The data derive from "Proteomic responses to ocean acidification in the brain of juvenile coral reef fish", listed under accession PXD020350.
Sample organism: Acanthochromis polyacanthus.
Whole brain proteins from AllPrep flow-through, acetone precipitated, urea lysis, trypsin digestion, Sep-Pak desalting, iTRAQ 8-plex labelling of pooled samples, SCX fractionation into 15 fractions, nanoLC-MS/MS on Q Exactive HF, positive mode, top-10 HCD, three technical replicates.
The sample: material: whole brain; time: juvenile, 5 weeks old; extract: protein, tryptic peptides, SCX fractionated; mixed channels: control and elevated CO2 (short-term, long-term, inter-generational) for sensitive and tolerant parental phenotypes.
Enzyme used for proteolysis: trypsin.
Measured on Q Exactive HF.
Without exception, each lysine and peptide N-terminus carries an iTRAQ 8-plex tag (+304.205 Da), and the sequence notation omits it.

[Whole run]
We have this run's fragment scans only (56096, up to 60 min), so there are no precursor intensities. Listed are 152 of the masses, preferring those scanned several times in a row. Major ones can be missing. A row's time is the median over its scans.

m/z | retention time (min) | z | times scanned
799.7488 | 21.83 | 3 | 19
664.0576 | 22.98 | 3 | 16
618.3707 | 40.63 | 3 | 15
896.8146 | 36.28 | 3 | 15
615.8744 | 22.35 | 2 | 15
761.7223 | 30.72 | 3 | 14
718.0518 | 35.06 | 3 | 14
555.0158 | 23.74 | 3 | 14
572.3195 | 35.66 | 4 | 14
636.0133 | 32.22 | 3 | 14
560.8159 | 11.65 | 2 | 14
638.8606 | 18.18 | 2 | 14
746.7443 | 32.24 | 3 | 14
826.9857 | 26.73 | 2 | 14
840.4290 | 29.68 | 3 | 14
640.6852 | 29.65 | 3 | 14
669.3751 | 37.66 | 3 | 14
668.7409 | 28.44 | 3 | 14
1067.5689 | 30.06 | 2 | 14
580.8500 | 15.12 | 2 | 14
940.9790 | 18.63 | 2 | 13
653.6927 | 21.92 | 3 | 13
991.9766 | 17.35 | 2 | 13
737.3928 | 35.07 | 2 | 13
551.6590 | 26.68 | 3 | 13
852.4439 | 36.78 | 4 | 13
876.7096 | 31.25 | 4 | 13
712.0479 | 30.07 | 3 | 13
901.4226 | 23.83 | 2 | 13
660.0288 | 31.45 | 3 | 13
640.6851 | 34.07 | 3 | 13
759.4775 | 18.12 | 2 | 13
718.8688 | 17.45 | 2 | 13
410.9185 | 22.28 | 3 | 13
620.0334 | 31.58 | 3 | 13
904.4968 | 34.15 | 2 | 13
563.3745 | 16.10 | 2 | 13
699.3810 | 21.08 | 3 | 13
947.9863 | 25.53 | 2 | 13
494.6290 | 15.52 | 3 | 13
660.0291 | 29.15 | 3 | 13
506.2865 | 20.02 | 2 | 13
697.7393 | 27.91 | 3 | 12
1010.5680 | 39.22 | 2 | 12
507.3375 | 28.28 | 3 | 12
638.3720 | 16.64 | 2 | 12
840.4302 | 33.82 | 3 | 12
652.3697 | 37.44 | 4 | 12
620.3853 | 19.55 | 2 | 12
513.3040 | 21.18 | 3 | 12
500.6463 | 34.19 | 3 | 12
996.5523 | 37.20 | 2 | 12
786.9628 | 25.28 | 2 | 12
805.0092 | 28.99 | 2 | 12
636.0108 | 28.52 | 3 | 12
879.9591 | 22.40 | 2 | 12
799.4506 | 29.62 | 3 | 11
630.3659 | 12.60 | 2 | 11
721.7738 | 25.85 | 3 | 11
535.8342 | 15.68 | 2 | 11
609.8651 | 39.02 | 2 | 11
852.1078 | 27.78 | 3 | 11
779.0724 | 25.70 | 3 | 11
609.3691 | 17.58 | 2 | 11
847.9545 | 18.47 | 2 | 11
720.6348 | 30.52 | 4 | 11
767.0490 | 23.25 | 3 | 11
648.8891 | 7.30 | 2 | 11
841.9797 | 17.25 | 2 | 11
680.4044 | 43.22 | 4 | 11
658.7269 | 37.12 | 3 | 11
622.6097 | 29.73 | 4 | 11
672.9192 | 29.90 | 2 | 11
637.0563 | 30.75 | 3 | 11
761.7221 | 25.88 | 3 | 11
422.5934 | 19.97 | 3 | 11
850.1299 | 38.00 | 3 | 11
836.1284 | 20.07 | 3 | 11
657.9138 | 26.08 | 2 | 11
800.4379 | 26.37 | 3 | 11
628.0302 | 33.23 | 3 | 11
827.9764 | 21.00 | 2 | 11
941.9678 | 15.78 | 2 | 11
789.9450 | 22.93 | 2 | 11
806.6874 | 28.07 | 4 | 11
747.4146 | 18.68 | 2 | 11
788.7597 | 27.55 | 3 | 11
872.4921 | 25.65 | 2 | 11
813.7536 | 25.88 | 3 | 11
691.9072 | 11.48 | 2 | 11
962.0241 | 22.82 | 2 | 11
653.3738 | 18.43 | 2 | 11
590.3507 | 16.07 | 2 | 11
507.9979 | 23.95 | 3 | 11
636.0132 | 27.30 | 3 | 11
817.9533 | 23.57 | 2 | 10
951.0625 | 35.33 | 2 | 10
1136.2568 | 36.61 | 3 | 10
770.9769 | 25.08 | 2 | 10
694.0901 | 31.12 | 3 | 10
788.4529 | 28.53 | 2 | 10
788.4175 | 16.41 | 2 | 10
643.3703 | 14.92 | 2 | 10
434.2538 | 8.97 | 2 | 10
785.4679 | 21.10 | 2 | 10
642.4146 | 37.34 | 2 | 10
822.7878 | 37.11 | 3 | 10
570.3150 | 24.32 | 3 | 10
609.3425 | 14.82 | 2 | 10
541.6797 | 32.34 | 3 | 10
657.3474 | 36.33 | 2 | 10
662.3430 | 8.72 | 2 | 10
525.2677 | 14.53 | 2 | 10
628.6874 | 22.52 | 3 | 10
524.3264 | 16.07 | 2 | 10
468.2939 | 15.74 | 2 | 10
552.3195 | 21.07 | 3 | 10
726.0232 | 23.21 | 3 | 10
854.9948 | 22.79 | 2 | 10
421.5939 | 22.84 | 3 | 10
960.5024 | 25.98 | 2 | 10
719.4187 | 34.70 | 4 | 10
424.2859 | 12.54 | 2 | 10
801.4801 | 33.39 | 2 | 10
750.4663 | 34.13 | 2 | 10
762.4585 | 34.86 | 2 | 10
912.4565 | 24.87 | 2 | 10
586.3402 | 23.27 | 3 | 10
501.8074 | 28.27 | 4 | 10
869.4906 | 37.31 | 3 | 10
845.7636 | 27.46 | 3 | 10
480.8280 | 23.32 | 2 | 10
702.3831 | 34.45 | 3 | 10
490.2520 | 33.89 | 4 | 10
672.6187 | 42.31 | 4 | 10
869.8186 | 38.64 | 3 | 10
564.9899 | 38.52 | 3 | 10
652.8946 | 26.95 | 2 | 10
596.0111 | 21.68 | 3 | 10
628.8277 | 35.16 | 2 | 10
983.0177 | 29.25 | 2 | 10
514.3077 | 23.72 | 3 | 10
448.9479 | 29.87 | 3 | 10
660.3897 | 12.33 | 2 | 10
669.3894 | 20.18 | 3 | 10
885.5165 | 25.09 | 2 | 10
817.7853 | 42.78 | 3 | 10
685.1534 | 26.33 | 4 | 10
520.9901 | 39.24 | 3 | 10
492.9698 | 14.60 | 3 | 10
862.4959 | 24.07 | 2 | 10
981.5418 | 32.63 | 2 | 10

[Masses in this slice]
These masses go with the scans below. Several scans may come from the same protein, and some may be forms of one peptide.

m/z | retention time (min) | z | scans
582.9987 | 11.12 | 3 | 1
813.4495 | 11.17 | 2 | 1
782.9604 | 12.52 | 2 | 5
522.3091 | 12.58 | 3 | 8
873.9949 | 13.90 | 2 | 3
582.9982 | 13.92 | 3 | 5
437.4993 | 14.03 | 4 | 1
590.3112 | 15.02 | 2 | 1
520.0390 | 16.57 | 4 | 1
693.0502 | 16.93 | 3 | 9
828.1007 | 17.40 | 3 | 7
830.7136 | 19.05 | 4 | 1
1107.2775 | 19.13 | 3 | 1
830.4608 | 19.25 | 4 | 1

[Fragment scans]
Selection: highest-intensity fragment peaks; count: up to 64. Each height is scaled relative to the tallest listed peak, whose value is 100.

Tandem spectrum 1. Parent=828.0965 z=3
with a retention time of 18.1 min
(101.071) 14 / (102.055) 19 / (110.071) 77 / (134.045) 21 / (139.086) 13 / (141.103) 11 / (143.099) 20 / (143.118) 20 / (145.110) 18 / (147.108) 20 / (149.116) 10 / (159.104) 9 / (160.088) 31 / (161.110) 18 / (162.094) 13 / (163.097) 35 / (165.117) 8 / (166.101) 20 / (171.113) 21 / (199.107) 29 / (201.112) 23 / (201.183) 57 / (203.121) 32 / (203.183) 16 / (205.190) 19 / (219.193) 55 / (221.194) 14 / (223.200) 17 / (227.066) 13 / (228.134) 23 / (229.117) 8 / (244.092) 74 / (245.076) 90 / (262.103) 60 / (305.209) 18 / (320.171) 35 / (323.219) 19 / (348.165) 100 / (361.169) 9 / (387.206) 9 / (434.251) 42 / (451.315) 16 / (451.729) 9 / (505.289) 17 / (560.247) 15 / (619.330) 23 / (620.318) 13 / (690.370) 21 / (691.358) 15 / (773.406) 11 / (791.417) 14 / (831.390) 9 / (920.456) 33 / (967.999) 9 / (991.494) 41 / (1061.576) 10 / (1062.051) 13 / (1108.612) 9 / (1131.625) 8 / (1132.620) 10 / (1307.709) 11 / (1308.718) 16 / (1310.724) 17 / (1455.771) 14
Plausible peptides:
* EANATEAPSKDQTVAVQD 99%
Fragment matches:
mz,ion
134.045,y1+ +D
262.103,y2+ +Q
361.169,y3+ +V
1307.709,y9+
434.251,b1+ +E
505.289,b2+ +A
619.330,b3+ +N
690.370,b4+ +A
791.417,b5+ +T
920.456,b6+ +E
991.494,b7+ +A
244.092,y2-H2O+
245.076,y2-NH3+
773.406,b5-H2O+
967.999,b13-NH3++
101.071,imm. Q
102.055,imm. E
305.209,whole tag
1308.718,y9+ iso1

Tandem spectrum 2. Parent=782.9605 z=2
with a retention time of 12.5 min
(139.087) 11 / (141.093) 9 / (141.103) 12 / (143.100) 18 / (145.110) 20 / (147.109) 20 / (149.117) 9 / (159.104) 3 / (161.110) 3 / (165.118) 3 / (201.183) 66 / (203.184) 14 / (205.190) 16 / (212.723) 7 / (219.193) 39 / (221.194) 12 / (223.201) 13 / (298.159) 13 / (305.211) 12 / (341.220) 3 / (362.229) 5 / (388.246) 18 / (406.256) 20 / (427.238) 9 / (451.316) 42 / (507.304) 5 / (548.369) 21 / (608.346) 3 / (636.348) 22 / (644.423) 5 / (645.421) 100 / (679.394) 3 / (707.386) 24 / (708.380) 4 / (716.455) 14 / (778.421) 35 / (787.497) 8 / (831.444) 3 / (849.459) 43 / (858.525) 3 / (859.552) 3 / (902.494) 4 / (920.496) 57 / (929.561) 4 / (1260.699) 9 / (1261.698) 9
Plausible peptides:
* TTEAAAAPPK 99%
Fragment matches:
mz,ion
451.316,y1+ +K
548.369,y2+ +P
645.421,y3+ +P
716.455,y4+ +A
787.497,y5+ +A
858.525,y6+ +A
929.561,y7+ +A
406.256,b1+ +T
507.304,b2+ +T
636.348,b3+ +E
707.386,b4+ +A
778.421,b5+ +A
849.459,b6+ +A
920.496,b7+ +A
831.444,b6-H2O+
679.394,a4+
305.211,whole tag

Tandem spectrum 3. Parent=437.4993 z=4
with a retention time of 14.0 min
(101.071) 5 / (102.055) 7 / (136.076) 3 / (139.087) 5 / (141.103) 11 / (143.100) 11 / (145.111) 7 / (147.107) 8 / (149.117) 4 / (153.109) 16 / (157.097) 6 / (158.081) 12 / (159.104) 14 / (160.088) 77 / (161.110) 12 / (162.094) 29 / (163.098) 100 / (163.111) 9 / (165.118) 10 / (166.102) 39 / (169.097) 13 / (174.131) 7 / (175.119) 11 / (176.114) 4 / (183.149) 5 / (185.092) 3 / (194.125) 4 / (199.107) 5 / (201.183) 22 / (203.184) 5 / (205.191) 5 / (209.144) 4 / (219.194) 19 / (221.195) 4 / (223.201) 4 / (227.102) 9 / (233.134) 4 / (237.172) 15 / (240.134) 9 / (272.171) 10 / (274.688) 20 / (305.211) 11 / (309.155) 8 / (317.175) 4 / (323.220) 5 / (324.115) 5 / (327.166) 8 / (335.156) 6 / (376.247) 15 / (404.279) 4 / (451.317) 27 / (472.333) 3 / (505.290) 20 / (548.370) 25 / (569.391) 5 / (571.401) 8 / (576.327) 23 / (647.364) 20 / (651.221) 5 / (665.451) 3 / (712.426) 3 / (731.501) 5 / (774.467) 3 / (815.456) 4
Plausible peptides:
* AEAAPAASPEPK 99%
Fragment matches:
mz,ion
451.317,y1+ +K
548.370,y2+ +P
274.688,y2++
774.467,y4+ +PE
376.247,b1+ +A
505.290,b2+ +E
576.327,b3+ +A
647.364,b4+ +A
815.456,b6+ +PA
102.055,imm. E
305.211,whole tag

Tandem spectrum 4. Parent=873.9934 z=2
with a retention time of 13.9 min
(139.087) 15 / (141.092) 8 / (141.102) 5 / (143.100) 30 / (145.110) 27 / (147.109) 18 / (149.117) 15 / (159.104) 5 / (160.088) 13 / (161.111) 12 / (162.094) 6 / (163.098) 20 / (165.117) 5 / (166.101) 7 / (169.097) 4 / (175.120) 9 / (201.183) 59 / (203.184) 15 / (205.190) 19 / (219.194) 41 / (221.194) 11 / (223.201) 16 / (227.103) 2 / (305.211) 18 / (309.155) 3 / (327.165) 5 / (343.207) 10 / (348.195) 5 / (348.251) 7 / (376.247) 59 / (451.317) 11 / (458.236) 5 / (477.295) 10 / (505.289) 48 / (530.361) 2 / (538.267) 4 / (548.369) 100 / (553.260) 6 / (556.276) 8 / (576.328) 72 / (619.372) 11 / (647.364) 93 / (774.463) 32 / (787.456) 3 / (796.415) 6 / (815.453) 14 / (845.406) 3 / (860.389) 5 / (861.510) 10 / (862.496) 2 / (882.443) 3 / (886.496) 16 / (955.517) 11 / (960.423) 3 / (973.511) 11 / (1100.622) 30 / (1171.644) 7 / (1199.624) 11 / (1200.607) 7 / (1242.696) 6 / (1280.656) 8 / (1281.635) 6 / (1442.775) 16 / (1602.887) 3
Same neutral mass as scan 3, at another charge and at about the same time. Shared peaks include scan 3's b1+, b2+, b3+, b4+, b6+, y1+, y2+ and y4+.
Plausible peptides:
* AEAAPAASPEPK 99%
Fragment matches:
mz,ion
451.317,y1+ +K
548.369,y2+ +P
774.463,y4+ +PE
1100.622,y8+
1242.696,y10+ +AA
376.247,b1+ +A
505.289,b2+ +E
576.328,b3+ +A
647.364,b4+ +A
815.453,b6+ +PA
886.496,b7+ +A
1199.624,b10+ +SPE
530.361,y2-H2O+
955.517,b8-H2O+
348.251,a1+
477.295,a2+
619.372,a4+
787.456,a6+
141.102,int AP-CO
169.097,int AP
227.103,int PE
327.165,int PAAS
553.260,int PAASPE
305.211,whole tag

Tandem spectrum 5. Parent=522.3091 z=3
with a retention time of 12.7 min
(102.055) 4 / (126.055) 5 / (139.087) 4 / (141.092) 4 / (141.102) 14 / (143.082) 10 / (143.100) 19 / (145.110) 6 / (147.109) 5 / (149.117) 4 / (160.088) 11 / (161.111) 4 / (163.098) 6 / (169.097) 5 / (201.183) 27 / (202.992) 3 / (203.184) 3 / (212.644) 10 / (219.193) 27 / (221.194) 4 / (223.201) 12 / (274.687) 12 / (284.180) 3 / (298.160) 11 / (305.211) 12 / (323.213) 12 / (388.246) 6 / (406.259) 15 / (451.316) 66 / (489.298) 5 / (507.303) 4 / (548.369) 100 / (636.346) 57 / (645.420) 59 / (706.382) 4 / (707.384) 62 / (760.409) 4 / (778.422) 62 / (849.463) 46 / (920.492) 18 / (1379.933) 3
Same neutral mass as scan 2, in a different charge state and at about the same time. The peaks in common include that scan's b3+, b4+, b5+, b6+, b7+, y1+, y2+ and y3+.
Plausible peptides:
* TTEAAAAPPK 99%
Fragment matches:
mz,ion
451.316,y1+ +K
548.369,y2+ +P
274.687,y2++
645.420,y3+ +P
323.213,y3++
406.259,b1+ +T
507.303,b2+ +T
636.346,b3+ +E
707.384,b4+ +A
778.422,b5+ +A
849.463,b6+ +A
920.492,b7+ +A
489.298,b2-H2O+
760.409,b5-H2O+
141.102,int AP-CO
143.082,int AA
169.097,int AP
102.055,imm. E
305.211,whole tag

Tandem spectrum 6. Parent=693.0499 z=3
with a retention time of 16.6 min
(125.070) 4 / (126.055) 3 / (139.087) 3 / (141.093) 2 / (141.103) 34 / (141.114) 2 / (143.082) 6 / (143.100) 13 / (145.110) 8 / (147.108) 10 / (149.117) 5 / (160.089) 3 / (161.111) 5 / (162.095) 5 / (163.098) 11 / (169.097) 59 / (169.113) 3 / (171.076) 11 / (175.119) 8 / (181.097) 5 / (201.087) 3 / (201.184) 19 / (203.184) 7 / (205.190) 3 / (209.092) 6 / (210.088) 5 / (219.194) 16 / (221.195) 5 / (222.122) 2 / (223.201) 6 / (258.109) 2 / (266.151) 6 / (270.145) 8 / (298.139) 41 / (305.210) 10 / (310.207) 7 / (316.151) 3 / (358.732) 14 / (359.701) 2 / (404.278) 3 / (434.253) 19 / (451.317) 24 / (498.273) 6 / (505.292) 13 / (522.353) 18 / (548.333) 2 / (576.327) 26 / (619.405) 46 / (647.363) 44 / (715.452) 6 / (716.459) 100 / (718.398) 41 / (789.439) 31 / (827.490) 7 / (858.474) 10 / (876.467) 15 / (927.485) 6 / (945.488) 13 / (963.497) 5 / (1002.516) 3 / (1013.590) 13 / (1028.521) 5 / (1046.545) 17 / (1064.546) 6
Plausible peptides:
* EAAAAASSTPAEPPAK 99%
Fragment matches:
mz,ion
451.317,y1+ +K
522.353,y2+ +A
619.405,y3+ +P
310.207,y3++
716.459,y4+ +P
358.732,y4++
1013.590,y7+ +PAE
434.253,b1+ +E
505.292,b2+ +A
576.327,b3+ +A
647.363,b4+ +A
718.398,b5+ +A
789.439,b6+ +A
876.467,b7+ +S
963.497,b8+ +S
1064.546,b9+ +T
827.490,y5-H2O+
945.488,b8-H2O+
1046.545,b9-H2O+
548.333,a3+
141.103,int PA-CO
143.082,int AA
169.097,int PA
201.087,int AE
266.151,int PPA
270.145,int TPA
298.139,int PAE
305.210,whole tag

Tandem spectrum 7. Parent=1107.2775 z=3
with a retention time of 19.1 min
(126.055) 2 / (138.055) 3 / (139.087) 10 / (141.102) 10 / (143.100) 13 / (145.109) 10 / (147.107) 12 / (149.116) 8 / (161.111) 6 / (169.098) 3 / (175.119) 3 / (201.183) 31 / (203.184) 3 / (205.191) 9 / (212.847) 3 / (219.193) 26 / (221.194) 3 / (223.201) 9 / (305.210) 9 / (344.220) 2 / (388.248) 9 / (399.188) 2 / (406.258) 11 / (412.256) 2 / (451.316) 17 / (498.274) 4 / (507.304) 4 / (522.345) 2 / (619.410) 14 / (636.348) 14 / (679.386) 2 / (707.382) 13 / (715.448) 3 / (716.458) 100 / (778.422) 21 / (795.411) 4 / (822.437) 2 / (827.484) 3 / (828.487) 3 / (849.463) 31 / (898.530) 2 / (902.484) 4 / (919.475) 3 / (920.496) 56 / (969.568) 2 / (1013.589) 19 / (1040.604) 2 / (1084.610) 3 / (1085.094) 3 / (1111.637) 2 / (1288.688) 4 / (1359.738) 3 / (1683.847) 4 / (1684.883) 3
Plausible peptides:
* TTEAAAAPPKEAAAAASSTPAEPPAK picked at isotope +1 99%
Fragment matches:
mz,ion
451.316,y1+ +K
619.410,y3+ +PA
716.458,y4+ +P
1013.589,y7+ +PAE
1288.688,y10+ +SST
1359.738,y11+ +A
406.258,b1+ +T
507.304,b2+ +T
636.348,b3+ +E
707.382,b4+ +A
778.422,b5+ +A
849.463,b6+ +A
920.496,b7+ +A
827.484,y5-H2O+
898.530,y6-H2O+
902.484,b7-H2O+
679.386,a4+
141.102,int AP-CO
169.098,int AP
399.188,int TPAE
305.210,whole tag
828.487,y5-H2O+ iso1

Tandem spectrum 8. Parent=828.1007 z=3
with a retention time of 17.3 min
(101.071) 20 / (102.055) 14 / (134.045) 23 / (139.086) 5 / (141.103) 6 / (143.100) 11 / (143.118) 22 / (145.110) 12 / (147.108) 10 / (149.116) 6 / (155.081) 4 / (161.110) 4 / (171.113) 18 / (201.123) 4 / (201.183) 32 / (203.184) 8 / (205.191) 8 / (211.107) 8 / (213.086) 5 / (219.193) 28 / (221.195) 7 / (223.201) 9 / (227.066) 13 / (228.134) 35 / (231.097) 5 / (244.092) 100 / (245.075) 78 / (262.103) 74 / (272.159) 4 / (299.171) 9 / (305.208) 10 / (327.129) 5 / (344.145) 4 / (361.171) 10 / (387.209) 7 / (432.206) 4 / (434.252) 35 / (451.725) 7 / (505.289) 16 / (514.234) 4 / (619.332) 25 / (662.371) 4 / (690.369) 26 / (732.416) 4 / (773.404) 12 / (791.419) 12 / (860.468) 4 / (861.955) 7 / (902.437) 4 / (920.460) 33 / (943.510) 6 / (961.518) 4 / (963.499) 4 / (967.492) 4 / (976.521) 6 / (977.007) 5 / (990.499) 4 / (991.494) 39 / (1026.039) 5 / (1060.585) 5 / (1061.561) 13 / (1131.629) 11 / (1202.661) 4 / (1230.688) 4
The same precursor as scan 1. The peaks in common include that scan's b3+, b4+, b5+, b6+, b7+, y1+, y2+ and y3+.
Plausible peptides:
* EANATEAPSKDQTVAVQD 99%
Fragment matches:
mz,ion
134.045,y1+ +D
262.103,y2+ +Q
361.171,y3+ +V
432.206,y4+ +A
434.252,b1+ +E
505.289,b2+ +A
619.332,b3+ +N
690.369,b4+ +A
791.419,b5+ +T
920.460,b6+ +E
991.494,b7+ +A
861.955,b11++
976.521,b13++ +QT
1026.039,b14++ +V
1061.561,b15++ +A
244.092,y2-H2O+
245.075,y2-NH3+
344.145,y3-NH3+
773.404,b5-H2O+
902.437,b6-H2O+
967.492,b13-H2O++
662.371,a4+
963.499,a7+
143.118,int VA-CO
171.113,int VA
201.123,int TV
213.086,int TE-H2O
228.134,int VQ
231.097,int TE
272.159,int TVA
299.171,int AVQ
732.416,int PSKD
860.468,int PSKDQ
961.518,int PSKDQT
101.071,imm. Q
102.055,imm. E

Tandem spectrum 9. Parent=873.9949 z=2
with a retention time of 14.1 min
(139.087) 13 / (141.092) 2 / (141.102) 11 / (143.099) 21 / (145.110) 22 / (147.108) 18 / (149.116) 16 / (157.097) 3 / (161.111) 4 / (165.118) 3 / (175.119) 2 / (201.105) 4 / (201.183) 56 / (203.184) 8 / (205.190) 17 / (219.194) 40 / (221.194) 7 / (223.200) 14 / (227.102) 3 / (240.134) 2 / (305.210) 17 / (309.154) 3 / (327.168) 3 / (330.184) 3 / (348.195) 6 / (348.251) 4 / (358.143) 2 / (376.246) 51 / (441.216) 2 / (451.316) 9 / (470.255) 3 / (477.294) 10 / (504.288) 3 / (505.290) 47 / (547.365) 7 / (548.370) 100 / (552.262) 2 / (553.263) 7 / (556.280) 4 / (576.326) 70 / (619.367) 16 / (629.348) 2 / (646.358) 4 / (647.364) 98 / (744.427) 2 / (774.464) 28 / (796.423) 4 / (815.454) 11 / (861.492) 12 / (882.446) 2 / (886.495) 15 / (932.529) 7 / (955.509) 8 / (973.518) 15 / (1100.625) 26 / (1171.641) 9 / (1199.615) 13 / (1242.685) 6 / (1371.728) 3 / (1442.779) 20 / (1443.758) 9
Same precursor as scan 4 and at about the same time. Shared peaks include that scan's b6+, b7+, b10+, y1+, y2+, y4+, y8+ and y10+.
Plausible peptides:
* AEAAPAASPEPK 99%
Fragment matches:
mz,ion
451.316,y1+ +K
548.370,y2+ +P
774.464,y4+ +PE
861.492,y5+ +S
932.529,y6+ +A
1100.625,y8+ +PA
1171.641,y9+ +A
1242.685,y10+ +A
1371.728,y11+ +E
376.246,b1+ +A
505.290,b2+ +E
576.326,b3+ +A
647.364,b4+ +A
744.427,b5+ +P
815.454,b6+ +A
886.495,b7+ +A
973.518,b8+ +S
1199.615,b10+ +PE
629.348,b4-H2O+
955.509,b8-H2O+
348.251,a1+
477.294,a2+
619.367,a4+
227.102,int PE
240.134,int AAP
553.263,int PAASPE
305.210,whole tag

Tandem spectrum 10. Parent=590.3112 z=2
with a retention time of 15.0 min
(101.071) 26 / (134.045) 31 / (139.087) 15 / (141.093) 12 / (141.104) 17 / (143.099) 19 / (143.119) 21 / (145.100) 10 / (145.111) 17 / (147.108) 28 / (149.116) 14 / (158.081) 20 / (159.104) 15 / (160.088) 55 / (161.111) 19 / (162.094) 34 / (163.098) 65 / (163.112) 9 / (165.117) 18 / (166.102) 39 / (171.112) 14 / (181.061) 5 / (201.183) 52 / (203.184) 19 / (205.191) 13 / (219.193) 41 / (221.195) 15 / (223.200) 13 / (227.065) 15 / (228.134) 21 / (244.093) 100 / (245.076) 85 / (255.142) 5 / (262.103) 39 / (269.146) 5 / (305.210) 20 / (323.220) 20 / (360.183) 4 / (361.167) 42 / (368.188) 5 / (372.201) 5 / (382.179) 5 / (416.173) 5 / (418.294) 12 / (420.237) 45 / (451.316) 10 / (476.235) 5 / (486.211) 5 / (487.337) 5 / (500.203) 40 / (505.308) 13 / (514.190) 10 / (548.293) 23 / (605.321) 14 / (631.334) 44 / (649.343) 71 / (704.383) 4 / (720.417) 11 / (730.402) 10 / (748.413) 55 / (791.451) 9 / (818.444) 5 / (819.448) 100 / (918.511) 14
Relative to scan 1, the neutral mass is about 1302.66 Da lighter. The peaks in common include scan 1's y1+, y2+ and y3+.
Plausible peptides:
* DQTVAVQD 99%
Fragment matches:
mz,ion
134.045,y1+ +D
262.103,y2+ +Q
361.167,y3+ +V
420.237,b1+ +D
548.293,b2+ +Q
649.343,b3+ +T
748.413,b4+ +V
819.448,b5+ +A
918.511,b6+ +V
244.093,y2-H2O+
245.076,y2-NH3+
631.334,b3-H2O+
730.402,b4-H2O+
720.417,a4+
791.451,a5+
171.112,int VA
228.134,int VQ
101.071,imm. Q
305.210,whole tag

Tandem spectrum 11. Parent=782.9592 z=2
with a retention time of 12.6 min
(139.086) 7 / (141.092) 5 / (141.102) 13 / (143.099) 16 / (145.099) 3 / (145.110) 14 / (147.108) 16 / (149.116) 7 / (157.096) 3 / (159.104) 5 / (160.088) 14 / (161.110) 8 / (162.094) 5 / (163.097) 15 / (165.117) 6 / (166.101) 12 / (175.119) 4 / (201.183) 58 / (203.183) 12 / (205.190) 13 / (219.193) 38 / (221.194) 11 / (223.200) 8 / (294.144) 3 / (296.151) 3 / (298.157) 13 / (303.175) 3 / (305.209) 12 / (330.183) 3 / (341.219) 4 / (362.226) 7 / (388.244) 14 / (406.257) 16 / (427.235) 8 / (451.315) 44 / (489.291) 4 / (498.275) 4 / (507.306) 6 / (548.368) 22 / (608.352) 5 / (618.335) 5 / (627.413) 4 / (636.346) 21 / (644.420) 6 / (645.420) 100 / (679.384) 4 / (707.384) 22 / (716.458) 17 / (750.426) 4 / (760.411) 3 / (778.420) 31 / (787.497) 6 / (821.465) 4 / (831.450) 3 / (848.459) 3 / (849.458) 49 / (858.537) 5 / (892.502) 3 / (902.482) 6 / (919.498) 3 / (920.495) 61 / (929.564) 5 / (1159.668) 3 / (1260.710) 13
The same neutral mass as scan 5, in a different charge state and at about the same time. The peaks in common include that scan's b3+, b4+, b5+, b6+, b7+, y1+, y2+ and y3+.
Plausible peptides:
* TTEAAAAPPK 99%
Fragment matches:
mz,ion
451.315,y1+ +K
548.368,y2+ +P
645.420,y3+ +P
716.458,y4+ +A
787.497,y5+ +A
858.537,y6+ +A
929.564,y7+ +A
406.257,b1+ +T
507.306,b2+ +T
636.346,b3+ +E
707.384,b4+ +A
778.420,b5+ +A
849.458,b6+ +A
920.495,b7+ +A
627.413,y3-H2O+
489.291,b2-H2O+
618.335,b3-H2O+
760.411,b5-H2O+
831.450,b6-H2O+
902.482,b7-H2O+
608.352,a3+
750.426,a5+
821.465,a6+
892.502,a7+
305.209,whole tag

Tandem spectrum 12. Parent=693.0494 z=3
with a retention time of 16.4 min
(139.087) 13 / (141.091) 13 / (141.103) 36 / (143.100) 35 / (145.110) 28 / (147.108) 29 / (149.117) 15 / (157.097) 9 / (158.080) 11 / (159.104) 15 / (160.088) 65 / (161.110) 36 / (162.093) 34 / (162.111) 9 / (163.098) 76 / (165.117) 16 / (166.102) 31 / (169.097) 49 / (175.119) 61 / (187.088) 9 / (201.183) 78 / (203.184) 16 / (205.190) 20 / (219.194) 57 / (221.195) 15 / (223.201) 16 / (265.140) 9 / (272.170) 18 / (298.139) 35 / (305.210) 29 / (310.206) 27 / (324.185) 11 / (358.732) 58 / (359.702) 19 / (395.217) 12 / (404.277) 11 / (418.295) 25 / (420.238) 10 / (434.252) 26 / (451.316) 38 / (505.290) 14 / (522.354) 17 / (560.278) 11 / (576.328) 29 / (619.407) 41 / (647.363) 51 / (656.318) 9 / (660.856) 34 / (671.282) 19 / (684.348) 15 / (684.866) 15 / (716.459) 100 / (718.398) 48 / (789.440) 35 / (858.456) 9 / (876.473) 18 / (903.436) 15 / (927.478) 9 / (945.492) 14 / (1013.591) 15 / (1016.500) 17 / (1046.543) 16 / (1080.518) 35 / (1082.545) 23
The same precursor as scan 6 and at about the same time. Recurring here: scan 6's b7+, y1+, y2+, y3+, y3++, y4+, y4++ and y7+.
Plausible peptides:
* EAAAAASSTPAEPPAK 99%
Fragment matches:
mz,ion
451.316,y1+ +K
522.354,y2+ +A
619.407,y3+ +P
310.206,y3++
716.459,y4+ +P
358.732,y4++
1013.591,y7+ +PAE
434.252,b1+ +E
505.290,b2+ +A
576.328,b3+ +A
647.363,b4+ +A
718.398,b5+ +A
789.440,b6+ +A
876.473,b7+ +S
858.456,b7-H2O+
945.492,b8-H2O+
1046.543,b9-H2O+
298.139,int PAE
305.210,whole tag

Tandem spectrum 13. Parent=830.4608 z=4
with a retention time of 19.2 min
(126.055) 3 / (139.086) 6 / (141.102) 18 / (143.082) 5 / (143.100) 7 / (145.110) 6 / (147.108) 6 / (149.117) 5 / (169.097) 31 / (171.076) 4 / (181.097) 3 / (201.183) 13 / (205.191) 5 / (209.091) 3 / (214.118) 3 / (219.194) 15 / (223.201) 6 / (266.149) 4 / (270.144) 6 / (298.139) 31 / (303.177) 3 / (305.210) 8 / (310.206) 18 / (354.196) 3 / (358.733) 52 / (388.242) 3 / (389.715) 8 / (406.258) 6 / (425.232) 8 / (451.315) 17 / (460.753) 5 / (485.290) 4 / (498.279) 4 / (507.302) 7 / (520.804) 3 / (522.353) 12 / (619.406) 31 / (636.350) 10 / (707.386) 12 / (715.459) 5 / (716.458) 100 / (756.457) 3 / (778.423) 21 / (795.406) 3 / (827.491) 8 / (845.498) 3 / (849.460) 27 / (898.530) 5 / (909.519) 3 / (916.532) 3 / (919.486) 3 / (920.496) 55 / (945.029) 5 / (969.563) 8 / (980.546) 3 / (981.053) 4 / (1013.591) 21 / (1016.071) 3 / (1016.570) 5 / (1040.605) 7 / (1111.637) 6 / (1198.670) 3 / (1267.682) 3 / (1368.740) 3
Against scan 6, this peptide measures about 1241.69 Da heavier. The peaks in common include scan 6's y1+, y2+, y3+, y3++, y4+, y4++ and y7+.
Plausible peptides:
* TTEAAAAPPKEAAAAASSTPAEPPAK 99%
Fragment matches:
mz,ion
451.315,y1+ +K
522.353,y2+ +A
619.406,y3+ +P
310.206,y3++
716.458,y4+ +P
358.733,y4++
845.498,y5+ +E
916.532,y6+ +A
1013.591,y7+ +P
406.258,b1+ +T
507.302,b2+ +T
636.350,b3+ +E
707.386,b4+ +A
778.423,b5+ +A
849.460,b6+ +A
920.496,b7+ +A
909.519,b13++
945.029,b14++ +A
980.546,b15++ +A
1016.071,b16++ +A
827.491,y5-H2O+
898.530,y6-H2O+
141.102,int AP-CO
143.082,int AA
169.097,int AP
214.118,int AAA
266.149,int APP
270.144,int TPA
298.139,int PAE
756.457,int PPKE
305.210,whole tag
981.053,b15++ iso1
1016.570,b16++ iso1

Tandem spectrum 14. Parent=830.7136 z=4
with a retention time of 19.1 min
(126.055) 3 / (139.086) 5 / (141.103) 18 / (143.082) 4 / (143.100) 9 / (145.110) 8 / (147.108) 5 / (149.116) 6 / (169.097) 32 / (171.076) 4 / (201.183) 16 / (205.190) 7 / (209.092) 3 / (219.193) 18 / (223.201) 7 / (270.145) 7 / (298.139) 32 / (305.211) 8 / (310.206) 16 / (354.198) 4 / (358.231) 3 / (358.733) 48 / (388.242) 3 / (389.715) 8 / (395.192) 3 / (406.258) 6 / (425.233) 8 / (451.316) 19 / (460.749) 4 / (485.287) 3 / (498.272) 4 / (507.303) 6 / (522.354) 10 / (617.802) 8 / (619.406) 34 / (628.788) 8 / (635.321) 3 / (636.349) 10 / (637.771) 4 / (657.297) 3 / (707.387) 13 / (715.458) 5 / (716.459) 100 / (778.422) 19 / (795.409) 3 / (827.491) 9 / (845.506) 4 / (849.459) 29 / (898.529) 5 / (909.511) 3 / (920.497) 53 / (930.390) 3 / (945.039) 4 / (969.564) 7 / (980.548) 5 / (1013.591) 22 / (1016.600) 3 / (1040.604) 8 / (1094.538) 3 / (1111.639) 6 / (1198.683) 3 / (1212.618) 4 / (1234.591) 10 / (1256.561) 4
Plausible peptides:
* TTEAAAAPPKEAAAAASSTPAEPPAK picked at isotope +1 99%
Fragment matches:
mz,ion
451.316,y1+ +K
522.354,y2+ +A
619.406,y3+ +P
310.206,y3++
716.459,y4+ +P
358.733,y4++
845.506,y5+ +E
1013.591,y7+ +PA
406.258,b1+ +T
507.303,b2+ +T
636.349,b3+ +E
707.387,b4+ +A
778.422,b5+ +A
849.459,b6+ +A
920.497,b7+ +A
909.511,b13++
945.039,b14++ +A
980.548,b15++ +A
827.491,y5-H2O+
898.529,y6-H2O+
141.103,int AP-CO
143.082,int AA
169.097,int AP
270.145,int TPA
298.139,int PAE
395.192,int PAEP
305.211,whole tag

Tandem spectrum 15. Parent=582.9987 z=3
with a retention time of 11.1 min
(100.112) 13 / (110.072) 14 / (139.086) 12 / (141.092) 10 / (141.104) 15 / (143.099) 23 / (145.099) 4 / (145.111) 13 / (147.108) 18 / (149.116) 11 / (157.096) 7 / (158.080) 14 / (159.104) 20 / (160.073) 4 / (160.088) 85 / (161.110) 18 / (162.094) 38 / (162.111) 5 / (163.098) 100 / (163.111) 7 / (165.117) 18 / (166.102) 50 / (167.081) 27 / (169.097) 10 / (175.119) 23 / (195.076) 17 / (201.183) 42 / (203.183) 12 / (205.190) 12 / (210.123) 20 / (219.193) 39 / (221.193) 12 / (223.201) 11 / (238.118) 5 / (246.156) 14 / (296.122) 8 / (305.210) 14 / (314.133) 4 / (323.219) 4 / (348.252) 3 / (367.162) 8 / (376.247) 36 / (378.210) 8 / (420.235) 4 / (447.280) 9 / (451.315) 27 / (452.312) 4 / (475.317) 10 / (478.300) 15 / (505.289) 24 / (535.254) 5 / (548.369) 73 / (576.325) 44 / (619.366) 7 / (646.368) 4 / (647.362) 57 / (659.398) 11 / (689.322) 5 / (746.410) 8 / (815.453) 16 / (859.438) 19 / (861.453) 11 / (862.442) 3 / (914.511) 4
Same neutral mass as scan 9, at another charge, but 3 min earlier. Shared peaks include scan 9's b1+, b2+, b3+, b4+, b6+, y1+ and y2+.
Plausible peptides:
* AEAAPAASPEPK 99%
Fragment matches:
mz,ion
451.315,y1+ +K
548.369,y2+ +P
376.247,b1+ +A
505.289,b2+ +E
576.325,b3+ +A
647.362,b4+ +A
815.453,b6+ +PA
659.398,y3-H2O+
914.511,y6-H2O+
348.252,a1+
619.366,a4+
296.122,int SPE-H2O
314.133,int SPE
305.210,whole tag

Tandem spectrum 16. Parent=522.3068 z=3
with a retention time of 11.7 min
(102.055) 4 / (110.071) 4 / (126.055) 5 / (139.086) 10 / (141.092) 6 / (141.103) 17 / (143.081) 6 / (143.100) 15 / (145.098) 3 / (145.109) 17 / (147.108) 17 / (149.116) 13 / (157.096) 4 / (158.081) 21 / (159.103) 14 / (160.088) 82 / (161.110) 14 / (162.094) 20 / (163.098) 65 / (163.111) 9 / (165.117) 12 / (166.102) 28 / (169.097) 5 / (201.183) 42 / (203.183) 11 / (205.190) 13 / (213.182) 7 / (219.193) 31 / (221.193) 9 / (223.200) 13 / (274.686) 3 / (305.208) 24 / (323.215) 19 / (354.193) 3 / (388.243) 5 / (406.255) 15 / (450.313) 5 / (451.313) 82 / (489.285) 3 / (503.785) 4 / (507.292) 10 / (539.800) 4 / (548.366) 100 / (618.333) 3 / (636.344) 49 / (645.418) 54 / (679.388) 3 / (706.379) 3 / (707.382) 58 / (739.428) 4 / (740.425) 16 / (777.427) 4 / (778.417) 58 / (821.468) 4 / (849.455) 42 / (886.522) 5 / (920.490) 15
The same neutral mass as scan 11, in a different charge state. The peaks in common include scan 11's b3+, b4+, b5+, b6+, b7+, y1+, y2+ and y3+.
Plausible peptides:
* TTEAAAAPPK 99%
Fragment matches:
mz,ion
451.313,y1+ +K
548.366,y2+ +P
274.686,y2++
645.418,y3+ +P
323.215,y3++
406.255,b1+ +T
636.344,b3+ +TE
707.382,b4+ +A
778.417,b5+ +A
849.455,b6+ +A
920.490,b7+ +A
618.333,b3-H2O+
679.388,a4+
143.081,int AA
169.097,int AP
102.055,imm. E
305.208,whole tag

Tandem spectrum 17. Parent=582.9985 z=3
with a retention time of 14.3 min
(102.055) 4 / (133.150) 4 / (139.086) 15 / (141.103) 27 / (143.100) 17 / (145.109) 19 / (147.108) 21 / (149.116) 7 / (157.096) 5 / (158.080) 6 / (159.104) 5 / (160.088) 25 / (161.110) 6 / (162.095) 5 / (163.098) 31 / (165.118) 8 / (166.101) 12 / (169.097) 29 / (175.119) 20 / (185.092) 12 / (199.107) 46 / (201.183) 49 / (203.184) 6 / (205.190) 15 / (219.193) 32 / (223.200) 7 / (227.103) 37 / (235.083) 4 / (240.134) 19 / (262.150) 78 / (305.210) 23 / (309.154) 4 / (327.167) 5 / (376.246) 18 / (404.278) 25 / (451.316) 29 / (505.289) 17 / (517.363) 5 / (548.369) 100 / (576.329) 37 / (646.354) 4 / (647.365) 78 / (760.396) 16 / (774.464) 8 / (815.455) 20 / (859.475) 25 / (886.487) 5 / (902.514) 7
The same precursor as scan 15, but 3 min later. The peaks in common include scan 15's b1+, b2+, b3+, b4+, b6+, y1+ and y2+.
Plausible peptides:
* AEAAPAASPEPK 99%
Fragment matches:
mz,ion
451.316,y1+ +K
548.369,y2+ +P
774.464,y4+ +PE
376.246,b1+ +A
505.289,b2+ +E
576.329,b3+ +A
647.365,b4+ +A
815.455,b6+ +PA
886.487,b7+ +A
240.134,int AAP
327.167,int PAAS
102.055,imm. E
305.210,whole tag

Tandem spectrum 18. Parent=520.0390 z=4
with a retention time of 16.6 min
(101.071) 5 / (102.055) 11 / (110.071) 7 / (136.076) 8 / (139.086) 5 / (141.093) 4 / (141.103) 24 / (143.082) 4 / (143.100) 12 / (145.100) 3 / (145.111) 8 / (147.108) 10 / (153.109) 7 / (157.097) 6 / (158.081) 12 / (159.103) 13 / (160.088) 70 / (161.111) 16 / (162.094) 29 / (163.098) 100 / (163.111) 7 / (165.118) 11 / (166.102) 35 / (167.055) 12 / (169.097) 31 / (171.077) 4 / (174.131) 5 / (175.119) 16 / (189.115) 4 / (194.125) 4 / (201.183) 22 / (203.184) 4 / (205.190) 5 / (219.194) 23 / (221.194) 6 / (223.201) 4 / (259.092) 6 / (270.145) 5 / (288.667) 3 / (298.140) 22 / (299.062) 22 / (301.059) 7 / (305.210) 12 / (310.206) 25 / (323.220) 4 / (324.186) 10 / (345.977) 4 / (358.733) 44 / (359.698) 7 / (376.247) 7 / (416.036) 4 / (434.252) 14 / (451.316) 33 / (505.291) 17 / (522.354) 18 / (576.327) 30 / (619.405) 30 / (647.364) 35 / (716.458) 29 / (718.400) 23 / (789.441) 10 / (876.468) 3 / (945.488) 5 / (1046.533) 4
The same neutral mass as scan 12, in a different charge state and at about the same time. The peaks in common include that scan's b6+, b7+, y1+, y2+, y3+, y3++, y4+ and y4++.
Plausible peptides:
* EAAAAASSTPAEPPAK 99%
Fragment matches:
mz,ion
451.316,y1+ +K
522.354,y2+ +A
619.405,y3+ +P
310.206,y3++
716.458,y4+ +P
358.733,y4++
434.252,b1+ +E
505.291,b2+ +A
576.327,b3+ +A
647.364,b4+ +A
718.400,b5+ +A
789.441,b6+ +A
876.468,b7+ +S
945.488,b8-H2O+
1046.533,b9-H2O+
270.145,int TPA
298.140,int PAE
102.055,imm. E
305.210,whole tag

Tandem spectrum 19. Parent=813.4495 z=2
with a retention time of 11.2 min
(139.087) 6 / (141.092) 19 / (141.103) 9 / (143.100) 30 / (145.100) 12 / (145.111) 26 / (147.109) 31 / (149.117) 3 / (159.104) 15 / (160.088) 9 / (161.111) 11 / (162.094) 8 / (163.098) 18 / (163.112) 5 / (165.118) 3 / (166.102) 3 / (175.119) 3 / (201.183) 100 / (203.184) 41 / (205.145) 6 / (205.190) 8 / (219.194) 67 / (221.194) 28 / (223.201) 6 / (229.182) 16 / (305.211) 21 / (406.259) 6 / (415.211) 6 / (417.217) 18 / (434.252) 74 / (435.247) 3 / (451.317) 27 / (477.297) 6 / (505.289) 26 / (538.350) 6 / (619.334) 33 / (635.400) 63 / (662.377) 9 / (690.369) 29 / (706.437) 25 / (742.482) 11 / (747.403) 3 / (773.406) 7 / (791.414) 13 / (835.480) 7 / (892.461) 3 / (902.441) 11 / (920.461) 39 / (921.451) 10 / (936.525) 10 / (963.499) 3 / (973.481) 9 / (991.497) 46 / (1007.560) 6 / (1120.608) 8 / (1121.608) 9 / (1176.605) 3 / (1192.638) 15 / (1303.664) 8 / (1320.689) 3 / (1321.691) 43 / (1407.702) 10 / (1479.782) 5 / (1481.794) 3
Against scan 1, this peptide measures about 856.38 Da lighter. Shared peaks include scan 1's b1+, b2+, b3+, b4+, b5+, b6+ and b7+. Moved by the same mass: that scan's y9+ to 451.317 (y1+ here).
Plausible peptides:
* EANATEAPSK 99%
Fragment matches:
mz,ion
451.317,y1+ +K
538.350,y2+ +S
635.400,y3+ +P
706.437,y4+ +A
835.480,y5+ +E
936.525,y6+ +T
1007.560,y7+ +A
1121.608,y8+ +N
1192.638,y9+ +A
434.252,b1+ +E
505.289,b2+ +A
619.334,b3+ +N
690.369,b4+ +A
791.414,b5+ +T
920.461,b6+ +E
991.497,b7+ +A
773.406,b5-H2O+
902.441,b6-H2O+
973.481,b7-H2O+
406.259,a1+
477.297,a2+
662.377,a4+
892.461,a6+
963.499,a7+
305.211,whole tag

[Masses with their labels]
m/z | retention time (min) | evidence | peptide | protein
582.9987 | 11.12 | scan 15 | AEAAPAASPEPK | Brain abundant membrane attached signal protein 1 (A0A3Q1H150)
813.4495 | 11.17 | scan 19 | EANATEAPSK | Brain abundant membrane attached signal protein 1 (A0A3Q1H150)
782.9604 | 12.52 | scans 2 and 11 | TTEAAAAPPK | Brain abundant membrane attached signal protein 1 (A0A3Q1H150)
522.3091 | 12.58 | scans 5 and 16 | TTEAAAAPPK | Brain abundant membrane attached signal protein 1 (A0A3Q1H150)
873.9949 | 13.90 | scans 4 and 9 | AEAAPAASPEPK | Brain abundant membrane attached signal protein 1 (A0A3Q1H150)
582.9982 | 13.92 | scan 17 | AEAAPAASPEPK | Brain abundant membrane attached signal protein 1 (A0A3Q1H150)
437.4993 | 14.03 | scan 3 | AEAAPAASPEPK | Brain abundant membrane attached signal protein 1 (A0A3Q1H150)
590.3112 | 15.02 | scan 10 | DQTVAVQD | Brain abundant membrane attached signal protein 1 (A0A3Q1H150)
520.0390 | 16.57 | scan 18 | EAAAAASSTPAEPPAK | Brain abundant membrane attached signal protein 1 (A0A3Q1H150)
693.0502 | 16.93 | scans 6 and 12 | EAAAAASSTPAEPPAK | Brain abundant membrane attached signal protein 1 (A0A3Q1H150)
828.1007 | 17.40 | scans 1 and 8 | EANATEAPSKDQTVAVQD | Brain abundant membrane attached signal protein 1 (A0A3Q1H150)
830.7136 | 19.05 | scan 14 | TTEAAAAPPKEAAAAASSTPAEPPAK picked at isotope +1 | Brain abundant membrane attached signal protein 1 (A0A3Q1H150)
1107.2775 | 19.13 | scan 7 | TTEAAAAPPKEAAAAASSTPAEPPAK picked at isotope +1 | Brain abundant membrane attached signal protein 1 (A0A3Q1H150)
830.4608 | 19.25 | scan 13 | TTEAAAAPPKEAAAAASSTPAEPPAK | Brain abundant membrane attached signal protein 1 (A0A3Q1H150)

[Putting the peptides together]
- Scans 1, 2, 3, 4, 5, 6, 7, 8, 9, 10, 11, 12, 13, 14, 15, 16, 17, 18 and 19: 7 peptides of Brain abundant membrane attached signal protein 1 (A0A3Q1H150). These scans cover residues 154-209 of its 209 residues.